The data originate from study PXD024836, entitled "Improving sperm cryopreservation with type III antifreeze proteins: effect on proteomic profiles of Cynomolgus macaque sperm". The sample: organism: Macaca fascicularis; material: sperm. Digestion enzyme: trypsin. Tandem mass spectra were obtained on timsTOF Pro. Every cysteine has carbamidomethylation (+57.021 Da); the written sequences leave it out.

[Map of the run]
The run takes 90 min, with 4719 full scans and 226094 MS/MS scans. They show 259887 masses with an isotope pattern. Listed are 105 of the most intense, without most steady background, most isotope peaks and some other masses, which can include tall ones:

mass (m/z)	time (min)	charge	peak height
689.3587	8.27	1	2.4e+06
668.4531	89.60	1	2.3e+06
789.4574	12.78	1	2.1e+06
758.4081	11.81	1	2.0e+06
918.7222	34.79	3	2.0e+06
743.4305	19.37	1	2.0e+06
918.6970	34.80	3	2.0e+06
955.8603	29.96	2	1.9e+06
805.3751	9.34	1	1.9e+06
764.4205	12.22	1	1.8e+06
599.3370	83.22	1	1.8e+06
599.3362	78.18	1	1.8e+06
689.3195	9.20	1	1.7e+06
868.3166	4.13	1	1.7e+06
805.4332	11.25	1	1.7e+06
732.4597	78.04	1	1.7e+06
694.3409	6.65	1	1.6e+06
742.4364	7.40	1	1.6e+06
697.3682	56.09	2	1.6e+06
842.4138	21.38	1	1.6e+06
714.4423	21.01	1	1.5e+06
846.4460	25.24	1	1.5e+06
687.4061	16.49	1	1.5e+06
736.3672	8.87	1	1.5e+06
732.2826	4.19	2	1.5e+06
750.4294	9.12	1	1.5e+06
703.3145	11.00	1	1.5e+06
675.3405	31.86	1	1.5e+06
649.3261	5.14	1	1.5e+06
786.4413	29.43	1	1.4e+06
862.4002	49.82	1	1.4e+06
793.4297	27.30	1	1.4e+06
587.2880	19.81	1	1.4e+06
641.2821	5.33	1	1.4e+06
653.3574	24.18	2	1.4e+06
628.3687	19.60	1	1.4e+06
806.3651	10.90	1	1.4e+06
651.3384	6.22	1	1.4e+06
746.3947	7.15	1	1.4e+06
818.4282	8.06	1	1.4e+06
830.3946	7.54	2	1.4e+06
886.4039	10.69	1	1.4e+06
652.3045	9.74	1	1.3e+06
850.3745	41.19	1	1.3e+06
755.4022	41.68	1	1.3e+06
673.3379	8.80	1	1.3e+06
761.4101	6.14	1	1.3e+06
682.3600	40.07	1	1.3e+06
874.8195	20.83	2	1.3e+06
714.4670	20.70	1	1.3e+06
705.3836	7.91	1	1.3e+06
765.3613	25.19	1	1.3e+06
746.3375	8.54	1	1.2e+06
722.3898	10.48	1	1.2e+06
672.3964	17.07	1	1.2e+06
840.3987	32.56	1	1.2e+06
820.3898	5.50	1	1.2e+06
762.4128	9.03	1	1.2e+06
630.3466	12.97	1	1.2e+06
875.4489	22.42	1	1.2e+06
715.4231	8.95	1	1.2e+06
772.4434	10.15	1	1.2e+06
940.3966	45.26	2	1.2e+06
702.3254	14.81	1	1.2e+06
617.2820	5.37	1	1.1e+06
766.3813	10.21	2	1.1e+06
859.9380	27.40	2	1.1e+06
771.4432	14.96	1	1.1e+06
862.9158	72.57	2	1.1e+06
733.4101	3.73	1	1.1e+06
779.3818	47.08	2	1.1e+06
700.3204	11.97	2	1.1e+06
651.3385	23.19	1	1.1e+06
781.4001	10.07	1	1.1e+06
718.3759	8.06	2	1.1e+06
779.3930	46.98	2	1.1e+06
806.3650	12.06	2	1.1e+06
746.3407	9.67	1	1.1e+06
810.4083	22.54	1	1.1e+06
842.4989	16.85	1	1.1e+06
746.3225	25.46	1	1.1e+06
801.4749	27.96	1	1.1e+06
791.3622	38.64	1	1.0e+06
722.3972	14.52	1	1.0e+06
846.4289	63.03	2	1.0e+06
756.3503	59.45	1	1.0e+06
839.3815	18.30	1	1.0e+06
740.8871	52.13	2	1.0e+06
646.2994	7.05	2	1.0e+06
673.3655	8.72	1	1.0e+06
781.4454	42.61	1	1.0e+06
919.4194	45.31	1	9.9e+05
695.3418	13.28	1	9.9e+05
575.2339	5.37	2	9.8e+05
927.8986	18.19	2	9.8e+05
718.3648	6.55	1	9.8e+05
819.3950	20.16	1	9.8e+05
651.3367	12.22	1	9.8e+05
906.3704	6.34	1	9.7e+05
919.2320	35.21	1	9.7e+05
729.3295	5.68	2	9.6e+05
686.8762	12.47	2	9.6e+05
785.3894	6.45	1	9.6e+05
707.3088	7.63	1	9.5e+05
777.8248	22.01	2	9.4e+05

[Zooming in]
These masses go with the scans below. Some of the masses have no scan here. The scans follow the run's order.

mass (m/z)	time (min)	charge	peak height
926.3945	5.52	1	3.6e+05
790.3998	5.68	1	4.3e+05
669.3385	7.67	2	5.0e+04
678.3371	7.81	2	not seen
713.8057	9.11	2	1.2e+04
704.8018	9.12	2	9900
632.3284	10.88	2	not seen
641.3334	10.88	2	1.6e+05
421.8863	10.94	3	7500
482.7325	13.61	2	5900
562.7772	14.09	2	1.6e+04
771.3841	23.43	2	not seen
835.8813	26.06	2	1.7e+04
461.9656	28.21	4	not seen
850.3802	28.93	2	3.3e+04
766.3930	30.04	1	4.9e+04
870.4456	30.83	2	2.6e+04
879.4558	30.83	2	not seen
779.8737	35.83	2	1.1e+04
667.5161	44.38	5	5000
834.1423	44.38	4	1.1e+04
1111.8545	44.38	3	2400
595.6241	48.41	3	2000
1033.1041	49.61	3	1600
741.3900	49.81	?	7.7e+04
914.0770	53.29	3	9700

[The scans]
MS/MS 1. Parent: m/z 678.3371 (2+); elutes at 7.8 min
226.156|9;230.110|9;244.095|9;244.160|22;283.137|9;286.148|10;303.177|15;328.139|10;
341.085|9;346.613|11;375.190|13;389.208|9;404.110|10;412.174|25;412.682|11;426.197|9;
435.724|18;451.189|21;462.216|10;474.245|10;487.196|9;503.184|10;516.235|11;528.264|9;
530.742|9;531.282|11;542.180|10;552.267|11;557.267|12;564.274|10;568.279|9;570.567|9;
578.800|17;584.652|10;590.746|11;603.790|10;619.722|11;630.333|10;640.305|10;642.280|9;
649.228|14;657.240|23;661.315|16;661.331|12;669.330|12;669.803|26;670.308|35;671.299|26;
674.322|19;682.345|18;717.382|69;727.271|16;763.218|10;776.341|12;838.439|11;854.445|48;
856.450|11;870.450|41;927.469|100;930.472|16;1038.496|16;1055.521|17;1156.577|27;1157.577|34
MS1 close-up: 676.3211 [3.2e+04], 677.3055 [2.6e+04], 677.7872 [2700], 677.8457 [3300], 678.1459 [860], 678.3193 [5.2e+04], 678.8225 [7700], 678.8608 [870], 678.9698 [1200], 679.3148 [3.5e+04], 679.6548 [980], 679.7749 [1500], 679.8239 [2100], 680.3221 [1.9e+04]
Ion assignments: 244.160: y(2) +PK; 474.245: y(4) +ET; 674.322: y(6) +EA; 870.450: y(8) +PV; 435.724: y(8)^2; 927.469: y(9) +G; 1055.521: y(10) +Q; 528.264: y(10)^2; 1156.577: y(11) +T; 578.800: y(11)^2; 682.345: b(7); 1038.496: y(10)-17; 283.137: b(3)-18; 412.174: b(4)-17; 669.330: p-18^2; 1157.577: y(11) 13C
Putative peptide: AQTQGPVEAETPK - highly likely
Likely also present: ENCVHSVIDQR, charge 2, m/z 678.81; its peaks: 303.177: y(2); 503.184: b(4); 531.282: y(4); 717.382: y(6); 727.271: b(6); 854.445: y(7)

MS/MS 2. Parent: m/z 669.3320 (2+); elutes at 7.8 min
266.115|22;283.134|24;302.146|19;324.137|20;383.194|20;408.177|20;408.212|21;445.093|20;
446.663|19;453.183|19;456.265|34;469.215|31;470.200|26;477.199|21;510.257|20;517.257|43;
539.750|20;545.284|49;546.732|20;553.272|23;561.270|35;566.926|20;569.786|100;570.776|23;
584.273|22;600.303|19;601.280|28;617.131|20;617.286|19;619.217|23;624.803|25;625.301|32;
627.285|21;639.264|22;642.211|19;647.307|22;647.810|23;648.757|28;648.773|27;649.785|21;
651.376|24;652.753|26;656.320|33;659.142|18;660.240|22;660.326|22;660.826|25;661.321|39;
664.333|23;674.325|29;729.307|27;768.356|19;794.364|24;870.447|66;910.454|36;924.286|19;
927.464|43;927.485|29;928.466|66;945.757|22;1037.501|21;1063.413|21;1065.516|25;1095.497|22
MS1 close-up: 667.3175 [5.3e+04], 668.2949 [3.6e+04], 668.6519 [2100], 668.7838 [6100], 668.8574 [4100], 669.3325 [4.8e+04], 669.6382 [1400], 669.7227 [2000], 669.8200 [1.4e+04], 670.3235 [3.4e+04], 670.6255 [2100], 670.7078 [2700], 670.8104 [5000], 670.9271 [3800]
Ion assignments: 545.284: y(5); 674.325: y(6) +E; 870.447: y(8) +PV; 927.485: y(9) +G; 569.786: y(11)^2 +T(-18.01)Q; 283.134: b(3) +AQT(-18.01); 664.333: b(7); 656.320: y(6)-18; 910.454: y(9)-17; 1037.501: y(10)-18; 561.270: y(11)-17^2; 624.803: y(12)-18^2; 625.301: y(12)-17^2; 266.115: b(3)-17; 647.307: b(7)-17; 660.326: p-18^2; 660.826: p-17^2
Putative peptide: AQT(-18.01)QGPVEAETPK - about even

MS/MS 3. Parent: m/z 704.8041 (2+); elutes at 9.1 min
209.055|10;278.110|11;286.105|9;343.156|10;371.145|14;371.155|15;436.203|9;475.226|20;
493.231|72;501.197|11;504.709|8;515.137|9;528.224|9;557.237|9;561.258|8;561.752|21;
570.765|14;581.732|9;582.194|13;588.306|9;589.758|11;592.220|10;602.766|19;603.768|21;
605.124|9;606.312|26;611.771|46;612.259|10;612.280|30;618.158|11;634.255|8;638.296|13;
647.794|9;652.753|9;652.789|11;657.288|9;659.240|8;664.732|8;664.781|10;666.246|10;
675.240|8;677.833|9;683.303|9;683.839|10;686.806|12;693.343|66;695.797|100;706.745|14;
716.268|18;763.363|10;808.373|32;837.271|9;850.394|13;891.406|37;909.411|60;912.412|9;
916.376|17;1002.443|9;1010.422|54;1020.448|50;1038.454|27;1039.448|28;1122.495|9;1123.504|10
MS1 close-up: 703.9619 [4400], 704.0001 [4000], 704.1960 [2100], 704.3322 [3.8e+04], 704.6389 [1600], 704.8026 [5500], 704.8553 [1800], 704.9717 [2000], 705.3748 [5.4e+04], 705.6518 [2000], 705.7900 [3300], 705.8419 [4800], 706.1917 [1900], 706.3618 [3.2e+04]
Ion assignments: 436.203: y(4); 493.231: y(5) +G; 606.312: y(6) +L; 693.343: y(7) +S; 808.373: y(8) +D; 891.406: y(9) +T(-18.01); 1020.448: y(10) +E; 561.258: y(11)^2 +T; 611.771: y(12)^2 +T; 716.268: b(7); 916.376: b(9) +SL; 475.226: y(5)-18; 588.306: y(6)-18; 1002.443: y(10)-18; 602.766: y(12)-18^2; 638.296: y(13)-18^2; 371.155: b(4)-18; 695.797: p-18^2
Putative peptide: DATTET(-18.01)DSLGSSSR - about even or DATTE(-18.01)TDSLGSSSR - less likely or DATT(-18.01)ETDSLGSSSR - less likely or DAT(-18.01)TETDSLGSSSR - less likely
The doubt is over which residue is modified.

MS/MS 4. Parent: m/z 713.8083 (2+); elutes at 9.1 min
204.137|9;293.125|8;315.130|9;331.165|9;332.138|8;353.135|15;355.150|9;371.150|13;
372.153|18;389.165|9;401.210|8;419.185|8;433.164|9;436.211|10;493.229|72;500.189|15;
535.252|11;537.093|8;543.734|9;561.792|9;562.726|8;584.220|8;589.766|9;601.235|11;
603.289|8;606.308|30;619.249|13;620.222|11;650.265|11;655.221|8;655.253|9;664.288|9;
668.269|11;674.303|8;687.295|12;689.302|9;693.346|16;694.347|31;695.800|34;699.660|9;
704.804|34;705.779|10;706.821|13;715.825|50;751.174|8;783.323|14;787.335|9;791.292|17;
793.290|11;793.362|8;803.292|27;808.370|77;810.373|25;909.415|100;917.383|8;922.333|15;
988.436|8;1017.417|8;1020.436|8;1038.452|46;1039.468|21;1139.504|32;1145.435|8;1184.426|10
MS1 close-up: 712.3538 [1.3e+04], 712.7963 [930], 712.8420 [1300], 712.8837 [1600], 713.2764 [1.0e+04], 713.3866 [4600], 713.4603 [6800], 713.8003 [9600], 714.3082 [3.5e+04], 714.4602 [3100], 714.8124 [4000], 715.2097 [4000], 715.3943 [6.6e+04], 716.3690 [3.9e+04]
Ion assignments: 436.211: y(4); 493.229: y(5) +G; 606.308: y(6) +L; 693.346: y(7) +S; 808.370: y(8) +D; 909.415: y(9) +T; 1038.452: y(10) +E; 1139.504: y(11) +T; 389.165: b(4); 619.249: b(6) +ET; 331.165: y(3)-18; 419.185: y(4)-17; 1020.436: y(10)-18; 371.150: b(4)-18; 500.189: b(5)-18; 601.235: b(6)-18; 803.292: b(8)-18; 704.804: p-18^2; 332.138: internal-TTE
Putative peptide: DATTETDSLGSSSR - almost certain

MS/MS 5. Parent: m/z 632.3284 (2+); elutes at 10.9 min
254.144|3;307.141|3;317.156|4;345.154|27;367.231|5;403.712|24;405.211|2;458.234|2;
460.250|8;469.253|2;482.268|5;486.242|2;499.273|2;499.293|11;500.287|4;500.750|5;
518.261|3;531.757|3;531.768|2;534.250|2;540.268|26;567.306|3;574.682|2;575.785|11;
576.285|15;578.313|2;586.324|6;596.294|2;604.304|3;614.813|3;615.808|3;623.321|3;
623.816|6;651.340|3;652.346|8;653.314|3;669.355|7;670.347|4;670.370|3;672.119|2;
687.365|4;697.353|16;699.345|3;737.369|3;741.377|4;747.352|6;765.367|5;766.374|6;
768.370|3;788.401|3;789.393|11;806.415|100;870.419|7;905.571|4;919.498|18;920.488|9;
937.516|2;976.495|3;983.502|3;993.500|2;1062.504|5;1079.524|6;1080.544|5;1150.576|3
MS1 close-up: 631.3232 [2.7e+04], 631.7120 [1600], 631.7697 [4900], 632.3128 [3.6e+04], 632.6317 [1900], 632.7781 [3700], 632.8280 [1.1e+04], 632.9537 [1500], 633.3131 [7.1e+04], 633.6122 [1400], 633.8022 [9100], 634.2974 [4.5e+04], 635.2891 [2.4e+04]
Ion assignments: 499.293: y(4); 586.324: y(5) +S; 669.355: y(6) +T(-18.01); 806.415: y(7) +H; 403.712: y(7)^2; 919.498: y(8) +I; 460.250: y(8)^2; 1079.524: y(9) +C; 540.268: y(9)^2; 1150.576: y(10) +A; 575.785: y(10)^2; 345.154: b(3) +LAC; 458.234: b(4) +I; 765.367: b(7) +HT(-18.01)S; 482.268: y(4)-17; 788.401: y(7)-18; 789.393: y(7)-17; 1062.504: y(9)-17; 531.757: y(9)-17^2; 747.352: b(7)-18; 317.156: a(3); 737.369: a(7); 623.321: p-18^2; 623.816: p-17^2; 576.285: y(10)^2 13C
Putative peptide: LACIHT(-18.01)SPLNR - about even or LACIHT(-18.01)SPINR - about even
Leucine and isoleucine cannot be told apart here.

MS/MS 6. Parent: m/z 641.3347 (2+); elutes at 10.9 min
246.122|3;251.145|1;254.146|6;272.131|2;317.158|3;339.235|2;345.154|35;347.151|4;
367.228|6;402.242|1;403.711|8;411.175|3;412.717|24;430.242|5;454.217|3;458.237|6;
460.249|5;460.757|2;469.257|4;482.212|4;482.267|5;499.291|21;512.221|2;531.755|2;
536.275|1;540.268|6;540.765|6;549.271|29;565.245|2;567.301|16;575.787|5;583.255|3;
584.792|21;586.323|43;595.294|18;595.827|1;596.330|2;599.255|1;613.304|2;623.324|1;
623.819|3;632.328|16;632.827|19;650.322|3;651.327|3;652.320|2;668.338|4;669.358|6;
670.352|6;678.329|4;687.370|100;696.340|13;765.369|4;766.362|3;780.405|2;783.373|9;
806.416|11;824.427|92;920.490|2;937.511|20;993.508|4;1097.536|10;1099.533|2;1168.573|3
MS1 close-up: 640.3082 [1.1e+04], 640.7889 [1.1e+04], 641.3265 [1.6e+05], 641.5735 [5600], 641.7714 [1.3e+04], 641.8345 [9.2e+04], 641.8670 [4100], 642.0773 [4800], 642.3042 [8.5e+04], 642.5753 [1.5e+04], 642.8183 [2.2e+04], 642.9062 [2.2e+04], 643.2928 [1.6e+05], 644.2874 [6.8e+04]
Ion assignments: 402.242: y(3) +INR; 499.291: y(4) +P; 586.323: y(5) +S; 687.370: y(6) +T; 824.427: y(7) +H; 412.717: y(7)^2; 937.511: y(8) +I; 469.257: y(8)^2; 1097.536: y(9) +C; 549.271: y(9)^2; 1168.573: y(10) +A; 584.792: y(10)^2; 345.154: b(3) +LAC; 458.237: b(4) +I; 595.294: b(5) +H; 696.340: b(6) +T; 783.373: b(7) +S; 993.508: b(9) +PI; 272.131: y(2)-17; 482.267: y(4)-17; 669.358: y(6)-18; 806.416: y(7)-18; 403.711: y(7)-18^2; 920.490: y(8)-17; 460.249: y(8)-18^2; 540.268: y(9)-18^2; 575.787: y(10)-18^2; 678.329: b(6)-18; 317.158: a(3); 430.242: a(4); 567.301: a(5); 632.328: p-18^2; 251.145: internal-IH; 411.175: internal-CIH; 482.212: internal-ACIH; 512.221: internal-CIHT; 540.765: y(9)-18^2 13C; 632.827: p-18^2 13C
Putative peptide: LACIHTSPINR - more likely than not or LACIHTSPLNR - less likely
Leucine and isoleucine cannot be told apart here.

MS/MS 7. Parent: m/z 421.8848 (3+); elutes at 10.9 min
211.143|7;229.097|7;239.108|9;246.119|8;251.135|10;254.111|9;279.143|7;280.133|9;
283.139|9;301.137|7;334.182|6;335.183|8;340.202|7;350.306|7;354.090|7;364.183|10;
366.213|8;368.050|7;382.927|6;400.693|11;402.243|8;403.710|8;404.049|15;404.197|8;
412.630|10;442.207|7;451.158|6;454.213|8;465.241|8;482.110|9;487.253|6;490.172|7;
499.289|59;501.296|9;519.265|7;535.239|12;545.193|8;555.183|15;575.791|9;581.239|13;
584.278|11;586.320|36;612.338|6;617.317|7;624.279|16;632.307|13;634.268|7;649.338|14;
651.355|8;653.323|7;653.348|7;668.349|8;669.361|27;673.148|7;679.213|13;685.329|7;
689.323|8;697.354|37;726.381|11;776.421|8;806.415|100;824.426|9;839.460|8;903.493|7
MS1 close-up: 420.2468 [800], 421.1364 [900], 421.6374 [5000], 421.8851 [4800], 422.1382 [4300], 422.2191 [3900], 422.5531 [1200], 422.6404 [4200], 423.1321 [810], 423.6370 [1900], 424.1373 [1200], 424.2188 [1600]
Ion assignments: 402.243: y(3) +LNR; 499.289: y(4) +P; 586.320: y(5) +S; 669.361: y(6) +T(-18.01); 335.183: y(6)^2; 806.415: y(7) +H; 403.710: y(7)^2; 575.791: y(10)^2 +ACI; 651.355: y(6)-18; 334.182: internal-IHT(-18.01)
Putative peptide: LACIHT(-18.01)SPLNR - about even or LACIHT(-18.01)SPINR - about even
Leucine and isoleucine cannot be told apart here.

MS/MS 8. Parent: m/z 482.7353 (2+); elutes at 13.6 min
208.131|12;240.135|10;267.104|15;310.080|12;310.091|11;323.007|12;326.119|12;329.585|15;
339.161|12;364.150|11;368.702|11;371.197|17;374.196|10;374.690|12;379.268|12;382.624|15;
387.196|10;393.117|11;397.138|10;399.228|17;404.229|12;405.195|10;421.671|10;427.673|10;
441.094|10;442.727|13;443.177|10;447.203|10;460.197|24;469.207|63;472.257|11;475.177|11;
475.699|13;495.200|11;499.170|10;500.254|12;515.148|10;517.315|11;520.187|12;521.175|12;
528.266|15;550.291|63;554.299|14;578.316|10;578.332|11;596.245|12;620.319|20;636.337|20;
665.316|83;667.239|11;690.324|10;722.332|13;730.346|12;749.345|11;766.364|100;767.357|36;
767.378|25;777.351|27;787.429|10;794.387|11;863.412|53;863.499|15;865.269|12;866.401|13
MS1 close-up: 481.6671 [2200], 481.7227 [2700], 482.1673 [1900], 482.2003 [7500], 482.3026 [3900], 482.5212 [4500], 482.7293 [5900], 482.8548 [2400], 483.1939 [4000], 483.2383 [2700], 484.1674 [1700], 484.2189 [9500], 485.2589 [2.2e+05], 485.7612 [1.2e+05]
Ion assignments: 550.291: y(4); 665.316: y(5) +D; 766.364: y(6) +T; 863.412: y(7) +P; 749.345: y(6)-17; 374.690: y(6)-18^2; 364.150: internal-TDF
Putative peptide: TPTDFVER - more likely than not

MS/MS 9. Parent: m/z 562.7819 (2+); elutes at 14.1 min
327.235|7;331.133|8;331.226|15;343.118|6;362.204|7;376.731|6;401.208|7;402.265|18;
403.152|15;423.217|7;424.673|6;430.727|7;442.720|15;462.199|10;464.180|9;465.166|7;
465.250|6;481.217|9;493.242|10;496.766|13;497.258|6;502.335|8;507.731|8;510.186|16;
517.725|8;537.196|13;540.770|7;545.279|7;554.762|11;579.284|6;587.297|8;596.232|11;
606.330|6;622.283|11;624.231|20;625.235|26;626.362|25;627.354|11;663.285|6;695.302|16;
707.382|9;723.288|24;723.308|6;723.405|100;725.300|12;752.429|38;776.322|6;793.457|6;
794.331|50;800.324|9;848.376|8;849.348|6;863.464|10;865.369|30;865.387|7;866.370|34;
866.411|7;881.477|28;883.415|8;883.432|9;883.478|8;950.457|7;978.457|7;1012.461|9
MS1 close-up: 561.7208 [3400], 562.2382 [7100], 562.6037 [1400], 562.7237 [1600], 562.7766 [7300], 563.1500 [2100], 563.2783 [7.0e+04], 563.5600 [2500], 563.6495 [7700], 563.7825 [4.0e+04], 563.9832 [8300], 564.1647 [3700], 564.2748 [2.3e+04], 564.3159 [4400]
Ion assignments: 331.226: y(3) +ALK; 402.265: y(4) +A; 752.429: y(7) +HNV; 376.731: y(7)^2; 881.477: y(8) +E; 510.186: b(4); 624.231: b(5) +N; 723.308: b(6) +V; 794.331: b(7) +A; 865.387: b(8) +A; 978.457: b(9) +L; 863.464: y(8)-18; 496.766: y(9)-17^2; 776.322: b(7)-18; 424.673: b(8)-17^2; 481.217: b(9)-17^2; 695.302: a(6); 950.457: a(9)
Putative peptide: DQEHNVAALK - almost certain

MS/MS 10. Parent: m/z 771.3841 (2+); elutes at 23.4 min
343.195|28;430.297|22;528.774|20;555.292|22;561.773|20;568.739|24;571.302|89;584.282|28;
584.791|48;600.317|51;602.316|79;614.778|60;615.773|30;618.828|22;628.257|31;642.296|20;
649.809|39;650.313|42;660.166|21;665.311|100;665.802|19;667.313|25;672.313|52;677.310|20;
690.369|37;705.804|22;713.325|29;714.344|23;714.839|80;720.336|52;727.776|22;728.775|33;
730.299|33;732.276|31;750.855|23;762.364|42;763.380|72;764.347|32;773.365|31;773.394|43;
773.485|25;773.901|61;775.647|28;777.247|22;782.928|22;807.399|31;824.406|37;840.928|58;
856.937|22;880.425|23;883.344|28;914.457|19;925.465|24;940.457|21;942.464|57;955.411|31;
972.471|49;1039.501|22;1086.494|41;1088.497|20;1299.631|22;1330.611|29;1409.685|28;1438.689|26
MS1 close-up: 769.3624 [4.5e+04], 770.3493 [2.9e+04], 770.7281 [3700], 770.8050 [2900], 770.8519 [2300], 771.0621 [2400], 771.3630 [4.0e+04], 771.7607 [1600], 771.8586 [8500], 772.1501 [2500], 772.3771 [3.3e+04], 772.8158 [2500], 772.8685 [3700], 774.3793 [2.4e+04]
Ion assignments: 600.317: y(5); 824.406: y(7) +SH; 1086.494: y(9) +DF; 665.311: y(11)^2 +DK; 714.839: y(12)^2 +V; 571.302: b(5); 942.464: b(8) +FSH; 1039.501: b(9) +P; 584.282: b(10)^2 +Q; 649.809: b(11)^2 +M; 720.336: y(6)-17; 343.195: internal-VDK; 650.313: b(11)^2 13C
Putative peptide: IVDKDFSHPQMPK - almost certain

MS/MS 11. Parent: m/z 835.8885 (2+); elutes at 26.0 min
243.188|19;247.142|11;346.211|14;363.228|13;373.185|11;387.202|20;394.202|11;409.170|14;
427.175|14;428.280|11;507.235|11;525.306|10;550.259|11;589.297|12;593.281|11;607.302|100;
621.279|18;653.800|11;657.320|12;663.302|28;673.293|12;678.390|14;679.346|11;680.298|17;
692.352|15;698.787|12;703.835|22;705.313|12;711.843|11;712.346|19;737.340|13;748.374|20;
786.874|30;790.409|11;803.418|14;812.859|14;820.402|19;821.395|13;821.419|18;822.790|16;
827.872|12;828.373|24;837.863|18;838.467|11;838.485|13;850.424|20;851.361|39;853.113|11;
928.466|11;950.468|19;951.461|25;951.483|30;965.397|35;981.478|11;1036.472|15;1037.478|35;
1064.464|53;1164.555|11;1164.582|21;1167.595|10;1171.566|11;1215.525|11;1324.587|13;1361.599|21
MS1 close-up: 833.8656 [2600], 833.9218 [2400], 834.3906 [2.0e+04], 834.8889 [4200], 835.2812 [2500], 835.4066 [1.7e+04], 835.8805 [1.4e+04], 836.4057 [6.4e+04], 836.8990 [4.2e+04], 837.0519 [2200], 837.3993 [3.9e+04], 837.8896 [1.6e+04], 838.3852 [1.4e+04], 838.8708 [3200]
Ion assignments: 607.302: y(5); 820.402: y(7) +NV; 387.202: b(3) +RTE; 550.259: b(4) +Y; 851.361: b(6) +WD; 965.397: b(7) +N; 1064.464: b(8) +V; 1361.599: b(11) +PAE; 589.297: y(5)-18; 698.787: y(11)-17^2; 1215.525: b(10)-17; 1036.472: a(8)
Putative peptide: RTEYWDNVPAEYK - almost certain

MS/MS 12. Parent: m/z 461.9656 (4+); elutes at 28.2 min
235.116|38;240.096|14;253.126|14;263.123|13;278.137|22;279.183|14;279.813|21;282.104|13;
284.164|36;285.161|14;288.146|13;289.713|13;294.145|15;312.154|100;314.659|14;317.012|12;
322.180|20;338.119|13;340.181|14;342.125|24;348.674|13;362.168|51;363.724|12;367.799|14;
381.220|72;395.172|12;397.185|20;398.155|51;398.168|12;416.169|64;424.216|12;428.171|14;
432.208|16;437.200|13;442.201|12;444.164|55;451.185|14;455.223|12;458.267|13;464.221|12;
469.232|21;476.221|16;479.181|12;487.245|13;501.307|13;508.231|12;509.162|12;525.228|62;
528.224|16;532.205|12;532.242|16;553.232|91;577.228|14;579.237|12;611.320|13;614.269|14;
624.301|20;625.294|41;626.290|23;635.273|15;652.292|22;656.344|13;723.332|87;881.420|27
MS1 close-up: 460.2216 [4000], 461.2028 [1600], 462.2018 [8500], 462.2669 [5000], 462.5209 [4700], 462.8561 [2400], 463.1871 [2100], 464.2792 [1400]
Ion assignments: 284.164: y(2) +HK; 381.220: y(3) +P; 625.294: y(5) +ED; 416.169: b(3) +HMF; 553.232: b(4) +H; 652.292: b(5) +V; 723.332: b(6) +A; 362.168: b(6)^2; 398.168: b(3)-18; 624.301: a(5); 312.154: internal-VDP; 342.125: internal-DPE; 479.181: internal-EDPH
Putative peptide: HMFHVAWVDPEDPHK - highly likely

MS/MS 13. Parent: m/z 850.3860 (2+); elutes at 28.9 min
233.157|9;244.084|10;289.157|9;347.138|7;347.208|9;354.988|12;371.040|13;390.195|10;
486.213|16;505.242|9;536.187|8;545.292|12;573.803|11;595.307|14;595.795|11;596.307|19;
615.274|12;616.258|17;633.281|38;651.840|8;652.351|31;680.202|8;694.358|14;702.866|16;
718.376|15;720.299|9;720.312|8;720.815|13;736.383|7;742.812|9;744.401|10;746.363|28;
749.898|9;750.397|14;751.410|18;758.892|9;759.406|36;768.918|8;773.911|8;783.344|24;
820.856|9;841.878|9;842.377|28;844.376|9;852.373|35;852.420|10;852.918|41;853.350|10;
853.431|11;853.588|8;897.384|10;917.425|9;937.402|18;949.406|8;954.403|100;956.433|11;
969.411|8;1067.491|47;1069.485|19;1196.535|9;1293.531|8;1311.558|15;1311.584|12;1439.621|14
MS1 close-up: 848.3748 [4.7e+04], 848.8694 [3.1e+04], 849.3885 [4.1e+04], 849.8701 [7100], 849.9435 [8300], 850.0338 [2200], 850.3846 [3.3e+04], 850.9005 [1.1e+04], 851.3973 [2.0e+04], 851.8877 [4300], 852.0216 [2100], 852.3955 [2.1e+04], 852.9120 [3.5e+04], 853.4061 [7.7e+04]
Ion assignments: 783.344: y(6); 897.384: y(7) +N; 954.403: y(8) +G; 1067.491: y(9) +I; 1196.535: y(10) +E; 1439.621: y(12) +EN; 720.312: y(12)^2; 390.195: b(3) +FLE; 633.281: b(5) +NE; 746.363: b(6) +I; 917.425: b(8) +GN; 1293.531: y(11)-17; 615.274: b(5)-18; 616.258: b(5)-17; 841.878: p-17^2; 486.213: internal-LENE; 720.815: y(12)^2 13C
Putative peptide: FLENEIGNNTEYEK - almost certain

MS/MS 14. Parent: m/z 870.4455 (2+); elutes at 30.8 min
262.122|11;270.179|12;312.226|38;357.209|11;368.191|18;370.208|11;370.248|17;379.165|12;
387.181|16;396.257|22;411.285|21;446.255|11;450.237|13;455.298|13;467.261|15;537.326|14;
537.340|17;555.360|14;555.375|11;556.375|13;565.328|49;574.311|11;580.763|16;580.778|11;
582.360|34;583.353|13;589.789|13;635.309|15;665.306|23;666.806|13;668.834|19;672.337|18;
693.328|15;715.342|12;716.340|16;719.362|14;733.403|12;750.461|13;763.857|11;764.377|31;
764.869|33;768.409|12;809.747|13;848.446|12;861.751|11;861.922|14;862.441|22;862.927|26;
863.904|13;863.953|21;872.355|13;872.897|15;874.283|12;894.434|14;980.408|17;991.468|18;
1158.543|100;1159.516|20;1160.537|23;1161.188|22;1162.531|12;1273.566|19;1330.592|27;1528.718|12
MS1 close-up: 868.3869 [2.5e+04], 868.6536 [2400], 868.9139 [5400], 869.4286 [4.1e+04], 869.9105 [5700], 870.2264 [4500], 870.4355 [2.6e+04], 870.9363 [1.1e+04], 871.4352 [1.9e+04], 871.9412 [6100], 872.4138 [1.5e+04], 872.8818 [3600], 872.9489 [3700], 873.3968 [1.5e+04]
Ion assignments: none
Putative peptide: unassigned

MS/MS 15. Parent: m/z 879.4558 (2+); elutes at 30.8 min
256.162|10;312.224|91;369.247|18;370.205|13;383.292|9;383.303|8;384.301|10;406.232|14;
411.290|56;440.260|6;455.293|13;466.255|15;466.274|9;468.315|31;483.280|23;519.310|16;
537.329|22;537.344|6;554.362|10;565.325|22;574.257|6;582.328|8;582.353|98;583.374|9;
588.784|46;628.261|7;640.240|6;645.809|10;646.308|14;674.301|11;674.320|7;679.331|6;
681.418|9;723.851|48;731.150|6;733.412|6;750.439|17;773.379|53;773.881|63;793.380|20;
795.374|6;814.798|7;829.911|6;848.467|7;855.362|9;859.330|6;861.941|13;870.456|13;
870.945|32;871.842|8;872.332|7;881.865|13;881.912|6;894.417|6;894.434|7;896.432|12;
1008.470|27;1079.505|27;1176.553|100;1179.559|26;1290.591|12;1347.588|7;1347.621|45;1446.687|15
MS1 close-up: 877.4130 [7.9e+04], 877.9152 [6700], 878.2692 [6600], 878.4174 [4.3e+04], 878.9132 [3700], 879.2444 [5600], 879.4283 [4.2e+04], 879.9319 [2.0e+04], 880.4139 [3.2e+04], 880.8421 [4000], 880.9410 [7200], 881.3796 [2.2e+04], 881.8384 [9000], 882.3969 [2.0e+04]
Ion assignments: 406.232: y(4); 519.310: y(5) +L; 679.331: y(6) +C; 793.380: y(7) +N; 894.434: y(8) +T; 1008.470: y(9) +N; 1079.505: y(10) +A; 1176.553: y(11) +P; 588.784: y(11)^2; 1290.591: y(12) +N; 645.809: y(12)^2; 1347.621: y(13) +G; 674.320: y(13)^2; 1446.687: y(14) +V; 723.851: y(14)^2; 773.379: y(15)^2 +V; 829.911: y(16)^2 +I; 312.224: b(3) +VIV; 411.290: b(4) +V; 468.315: b(5) +G; 582.353: b(6) +N; 750.439: b(8) +PA; 565.325: b(6)-17; 733.412: b(8)-17; 554.362: a(6); 870.456: p-18^2; 870.945: p-17^2; 256.162: internal-VVG; 369.247: internal-IVVG; 370.205: internal-VVGN; 646.308: y(12)^2 13C; 773.881: y(15)^2 13C
Putative peptide: VIVVGNPANTNCLTASK - almost certain

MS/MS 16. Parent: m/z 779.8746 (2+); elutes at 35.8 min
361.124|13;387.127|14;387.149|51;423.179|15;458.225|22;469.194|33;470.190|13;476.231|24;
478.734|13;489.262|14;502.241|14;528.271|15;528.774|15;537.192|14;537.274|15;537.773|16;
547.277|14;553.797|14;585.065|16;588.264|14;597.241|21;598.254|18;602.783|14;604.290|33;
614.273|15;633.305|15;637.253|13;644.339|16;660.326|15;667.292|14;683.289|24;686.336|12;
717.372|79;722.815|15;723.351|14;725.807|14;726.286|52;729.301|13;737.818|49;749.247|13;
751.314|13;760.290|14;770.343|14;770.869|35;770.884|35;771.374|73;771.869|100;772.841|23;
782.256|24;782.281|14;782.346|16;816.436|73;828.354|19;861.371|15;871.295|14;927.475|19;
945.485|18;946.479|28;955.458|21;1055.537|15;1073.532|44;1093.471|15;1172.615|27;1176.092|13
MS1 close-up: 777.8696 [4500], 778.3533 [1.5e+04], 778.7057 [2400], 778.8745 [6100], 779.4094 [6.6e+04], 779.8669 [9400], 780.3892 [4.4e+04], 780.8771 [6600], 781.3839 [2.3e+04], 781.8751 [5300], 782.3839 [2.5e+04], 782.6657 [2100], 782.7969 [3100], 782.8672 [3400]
Ion assignments: 476.231: y(4); 604.290: y(5) +Q; 717.372: y(6) +L; 816.436: y(7) +V; 945.485: y(8) +E; 1073.532: y(9) +Q; 537.274: y(9)^2; 1172.615: y(10) +V; 387.149: b(3) +QEE; 614.273: b(5) +VQ; 955.458: b(8) +EVL; 458.225: y(4)-18; 927.475: y(8)-18; 1055.537: y(9)-18; 528.271: y(9)-18^2; 469.194: b(4)-17; 597.241: b(5)-17; 726.286: b(6)-17; 770.869: p-18^2; 528.774: y(9)-18^2 13C; 537.773: y(9)^2 13C
Putative peptide: QEEVQEVLQEAEK - almost certain

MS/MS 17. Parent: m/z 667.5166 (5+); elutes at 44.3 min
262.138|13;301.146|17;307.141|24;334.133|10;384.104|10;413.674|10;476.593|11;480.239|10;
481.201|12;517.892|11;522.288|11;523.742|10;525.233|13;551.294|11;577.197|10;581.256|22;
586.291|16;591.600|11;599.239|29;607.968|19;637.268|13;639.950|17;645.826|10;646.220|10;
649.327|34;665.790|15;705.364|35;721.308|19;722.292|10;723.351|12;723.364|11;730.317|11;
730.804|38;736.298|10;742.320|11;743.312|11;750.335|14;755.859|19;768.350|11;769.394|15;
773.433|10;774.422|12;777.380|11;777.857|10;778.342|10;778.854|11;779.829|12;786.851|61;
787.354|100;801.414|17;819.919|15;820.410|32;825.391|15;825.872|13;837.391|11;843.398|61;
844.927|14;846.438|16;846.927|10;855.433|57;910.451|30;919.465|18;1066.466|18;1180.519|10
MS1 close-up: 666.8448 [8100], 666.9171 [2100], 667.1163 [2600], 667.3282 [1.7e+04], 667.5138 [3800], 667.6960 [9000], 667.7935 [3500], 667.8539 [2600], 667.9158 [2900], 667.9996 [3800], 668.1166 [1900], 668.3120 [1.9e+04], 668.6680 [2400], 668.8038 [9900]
Ion assignments: 307.141: y(2) +CK; 599.239: y(4) +YE; 736.298: y(5) +H; 665.790: y(10)^2; 730.317: y(11)^2 +E; 786.851: y(12)^2 +I; 843.398: y(13)^2 +I; 768.350: b(14)^2; 721.308: y(11)-18^2; 777.857: y(12)-18^2; 778.342: y(12)-17^2; 649.327: internal-PVTHVD; 787.354: y(12)^2 13C
Putative peptide: LNQPVTHVDQSSDNIIIETLNHEHYECK - highly likely

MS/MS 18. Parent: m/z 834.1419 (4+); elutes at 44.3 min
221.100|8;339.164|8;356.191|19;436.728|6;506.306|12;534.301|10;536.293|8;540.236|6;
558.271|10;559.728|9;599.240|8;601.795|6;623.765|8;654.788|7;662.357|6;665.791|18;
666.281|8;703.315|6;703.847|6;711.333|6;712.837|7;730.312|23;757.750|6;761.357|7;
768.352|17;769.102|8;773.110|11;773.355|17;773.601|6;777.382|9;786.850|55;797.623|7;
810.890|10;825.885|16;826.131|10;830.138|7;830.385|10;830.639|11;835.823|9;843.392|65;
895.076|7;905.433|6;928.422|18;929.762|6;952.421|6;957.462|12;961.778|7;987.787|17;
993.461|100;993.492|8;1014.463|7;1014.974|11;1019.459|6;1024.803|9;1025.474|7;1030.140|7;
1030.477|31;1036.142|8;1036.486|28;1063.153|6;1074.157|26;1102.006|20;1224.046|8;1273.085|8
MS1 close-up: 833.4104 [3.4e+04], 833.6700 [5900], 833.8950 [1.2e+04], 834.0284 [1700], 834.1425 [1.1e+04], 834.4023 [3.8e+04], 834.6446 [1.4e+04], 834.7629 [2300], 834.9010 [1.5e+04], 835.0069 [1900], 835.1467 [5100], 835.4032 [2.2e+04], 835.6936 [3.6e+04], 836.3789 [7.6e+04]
The same neutral mass as scan 17, at another charge and at about the same time. Shared peaks include scan 17's b(14)^2, y(4), y(10)^2, y(11)^2, y(12)^2 and y(13)^2.
Ion assignments: 599.240: y(4); 665.791: y(10)^2; 730.312: y(11)^2 +E; 786.850: y(12)^2 +I; 843.392: y(13)^2 +I; 1014.463: y(16)^2 +DNI; 993.461: y(25)^3; 1036.142: y(26)^3 +Q; 1074.157: y(27)^3 +N; 356.191: b(3) +LNQ; 711.333: b(13)^2; 768.352: b(14)^2 +N; 1063.153: b(27)^3; 339.164: b(3)-17; 534.301: b(5)-18; 436.728: b(8)-17^2; 558.271: b(10)-17^2; 601.795: b(11)-17^2; 993.492: b(18)-18^2
Putative peptide: LNQPVTHVDQSSDNIIIETLNHEHYECK - highly likely

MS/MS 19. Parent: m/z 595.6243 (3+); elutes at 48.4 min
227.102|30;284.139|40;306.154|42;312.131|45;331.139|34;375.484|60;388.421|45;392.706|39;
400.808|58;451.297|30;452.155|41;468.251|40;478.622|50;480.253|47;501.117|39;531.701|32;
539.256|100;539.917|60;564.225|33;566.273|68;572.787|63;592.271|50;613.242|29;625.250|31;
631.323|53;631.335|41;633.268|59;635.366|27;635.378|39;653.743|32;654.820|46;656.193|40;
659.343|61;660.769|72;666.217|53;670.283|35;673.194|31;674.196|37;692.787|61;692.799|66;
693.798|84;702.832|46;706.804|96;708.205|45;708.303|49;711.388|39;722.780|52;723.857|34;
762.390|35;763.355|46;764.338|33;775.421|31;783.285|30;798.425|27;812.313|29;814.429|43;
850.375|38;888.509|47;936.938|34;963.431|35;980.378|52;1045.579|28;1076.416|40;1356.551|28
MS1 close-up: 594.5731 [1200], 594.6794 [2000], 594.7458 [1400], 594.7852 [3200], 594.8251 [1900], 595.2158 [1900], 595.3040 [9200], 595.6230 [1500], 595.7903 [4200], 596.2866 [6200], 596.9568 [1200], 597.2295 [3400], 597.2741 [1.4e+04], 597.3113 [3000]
Ion assignments: 635.378: y(5); 798.425: y(6) +Y; 468.251: y(7)^2 +H; 659.343: y(11)^2; 331.139: b(3) +AVC; 850.375: b(8); 633.268: b(11)^2 +HYD; 706.804: b(12)^2 +F; 763.355: b(13)^2 +L
Putative peptide: AVCHGPLDHYDFLIK - almost certain

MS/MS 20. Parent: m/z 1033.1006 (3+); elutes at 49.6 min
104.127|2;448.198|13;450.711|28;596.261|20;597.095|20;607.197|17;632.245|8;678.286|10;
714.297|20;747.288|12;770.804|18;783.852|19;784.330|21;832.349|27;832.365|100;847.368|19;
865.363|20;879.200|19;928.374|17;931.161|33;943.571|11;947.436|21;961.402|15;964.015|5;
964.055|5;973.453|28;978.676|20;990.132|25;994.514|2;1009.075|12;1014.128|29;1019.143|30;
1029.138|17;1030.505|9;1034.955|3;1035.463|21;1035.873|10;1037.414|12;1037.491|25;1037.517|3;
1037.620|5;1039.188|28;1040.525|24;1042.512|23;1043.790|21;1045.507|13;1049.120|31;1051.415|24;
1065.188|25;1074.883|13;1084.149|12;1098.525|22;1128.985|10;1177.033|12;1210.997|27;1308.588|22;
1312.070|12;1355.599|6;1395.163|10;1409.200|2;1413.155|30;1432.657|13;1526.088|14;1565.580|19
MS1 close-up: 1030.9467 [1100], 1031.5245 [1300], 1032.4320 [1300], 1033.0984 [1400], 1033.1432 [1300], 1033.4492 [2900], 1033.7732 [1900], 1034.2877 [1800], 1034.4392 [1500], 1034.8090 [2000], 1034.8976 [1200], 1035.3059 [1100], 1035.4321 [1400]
Ion assignments: 450.711: y(7)^2; 596.261: y(9)^2 +YQ; 783.852: y(12)^2 +PYD; 832.365: y(13)^2 +P; 1128.985: y(18)^2; 678.286: b(6); 928.374: b(8) +YS
Putative peptide: MCALTTYSEDYVPPYDYQPHAYPCR - highly likely

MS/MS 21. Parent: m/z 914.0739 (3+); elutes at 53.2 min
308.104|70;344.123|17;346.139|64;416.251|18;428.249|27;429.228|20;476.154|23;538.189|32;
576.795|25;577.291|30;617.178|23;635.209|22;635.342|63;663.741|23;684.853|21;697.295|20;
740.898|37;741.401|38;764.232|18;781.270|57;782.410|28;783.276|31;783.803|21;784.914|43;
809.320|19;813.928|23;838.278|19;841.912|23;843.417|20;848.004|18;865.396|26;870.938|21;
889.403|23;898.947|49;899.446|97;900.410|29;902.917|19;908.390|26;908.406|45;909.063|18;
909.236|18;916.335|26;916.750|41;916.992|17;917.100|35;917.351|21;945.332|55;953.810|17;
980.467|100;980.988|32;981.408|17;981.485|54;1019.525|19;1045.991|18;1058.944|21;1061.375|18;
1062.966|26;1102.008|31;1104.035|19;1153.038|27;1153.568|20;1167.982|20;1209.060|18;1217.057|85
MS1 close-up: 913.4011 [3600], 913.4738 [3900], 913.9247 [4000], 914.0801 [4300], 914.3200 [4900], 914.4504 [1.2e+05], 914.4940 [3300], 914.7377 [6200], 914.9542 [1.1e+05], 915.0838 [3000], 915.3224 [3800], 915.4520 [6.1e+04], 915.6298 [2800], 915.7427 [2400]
Ion assignments: 635.342: y(5); 782.410: y(6) +F; 576.795: y(9)^2 +PCI; 740.898: y(12)^2 +LSK; 841.912: y(14)^2 +N(+0.98)S; 898.947: y(16)^2 +GG; 980.467: y(17)^2 +Y; 1102.008: y(19)^2 +NE; 1217.057: y(21)^2 +ET; 308.104: b(2) +FC; 538.189: b(4) +ET; 781.270: b(6) +NE; 635.209: b(5)-17; 764.232: b(6)-17; 908.406: p-17^3; 577.291: y(9)^2 13C; 741.401: y(12)^2 13C; 899.446: y(16)^2 13C
Putative peptide: FCETNEYGGN(+0.98)SLSKPCIFPSIYR - about even

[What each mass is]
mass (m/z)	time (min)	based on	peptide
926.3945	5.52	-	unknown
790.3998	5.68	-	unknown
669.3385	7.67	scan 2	AQT(-18.01)QGPVEAETPK (only a guess)
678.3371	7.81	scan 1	AQTQGPVEAETPK
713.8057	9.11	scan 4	DATTETDSLGSSSR
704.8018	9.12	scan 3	DATTET(-18.01)DSLGSSSR (site uncertain)
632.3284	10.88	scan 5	LACIHT(-18.01)SPLNR (I or L uncertain)
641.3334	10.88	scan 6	LACIHTSPINR (I or L uncertain)
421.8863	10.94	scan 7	LACIHT(-18.01)SPLNR (I or L uncertain)
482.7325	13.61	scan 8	TPTDFVER (uncertain)
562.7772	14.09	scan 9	DQEHNVAALK
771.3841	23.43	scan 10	IVDKDFSHPQMPK
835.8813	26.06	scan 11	RTEYWDNVPAEYK
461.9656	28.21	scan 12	HMFHVAWVDPEDPHK
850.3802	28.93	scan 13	FLENEIGNNTEYEK
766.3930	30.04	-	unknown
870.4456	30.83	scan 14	unknown
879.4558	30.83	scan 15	VIVVGNPANTNCLTASK
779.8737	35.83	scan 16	QEEVQEVLQEAEK
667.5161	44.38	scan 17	LNQPVTHVDQSSDNIIIETLNHEHYECK
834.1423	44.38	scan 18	LNQPVTHVDQSSDNIIIETLNHEHYECK
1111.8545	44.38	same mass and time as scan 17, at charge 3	LNQPVTHVDQSSDNIIIETLNHEHYECK
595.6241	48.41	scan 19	AVCHGPLDHYDFLIK
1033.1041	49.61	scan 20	MCALTTYSEDYVPPYDYQPHAYPCR
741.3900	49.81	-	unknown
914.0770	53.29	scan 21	FCETNEYGGN(+0.98)SLSKPCIFPSIYR (uncertain)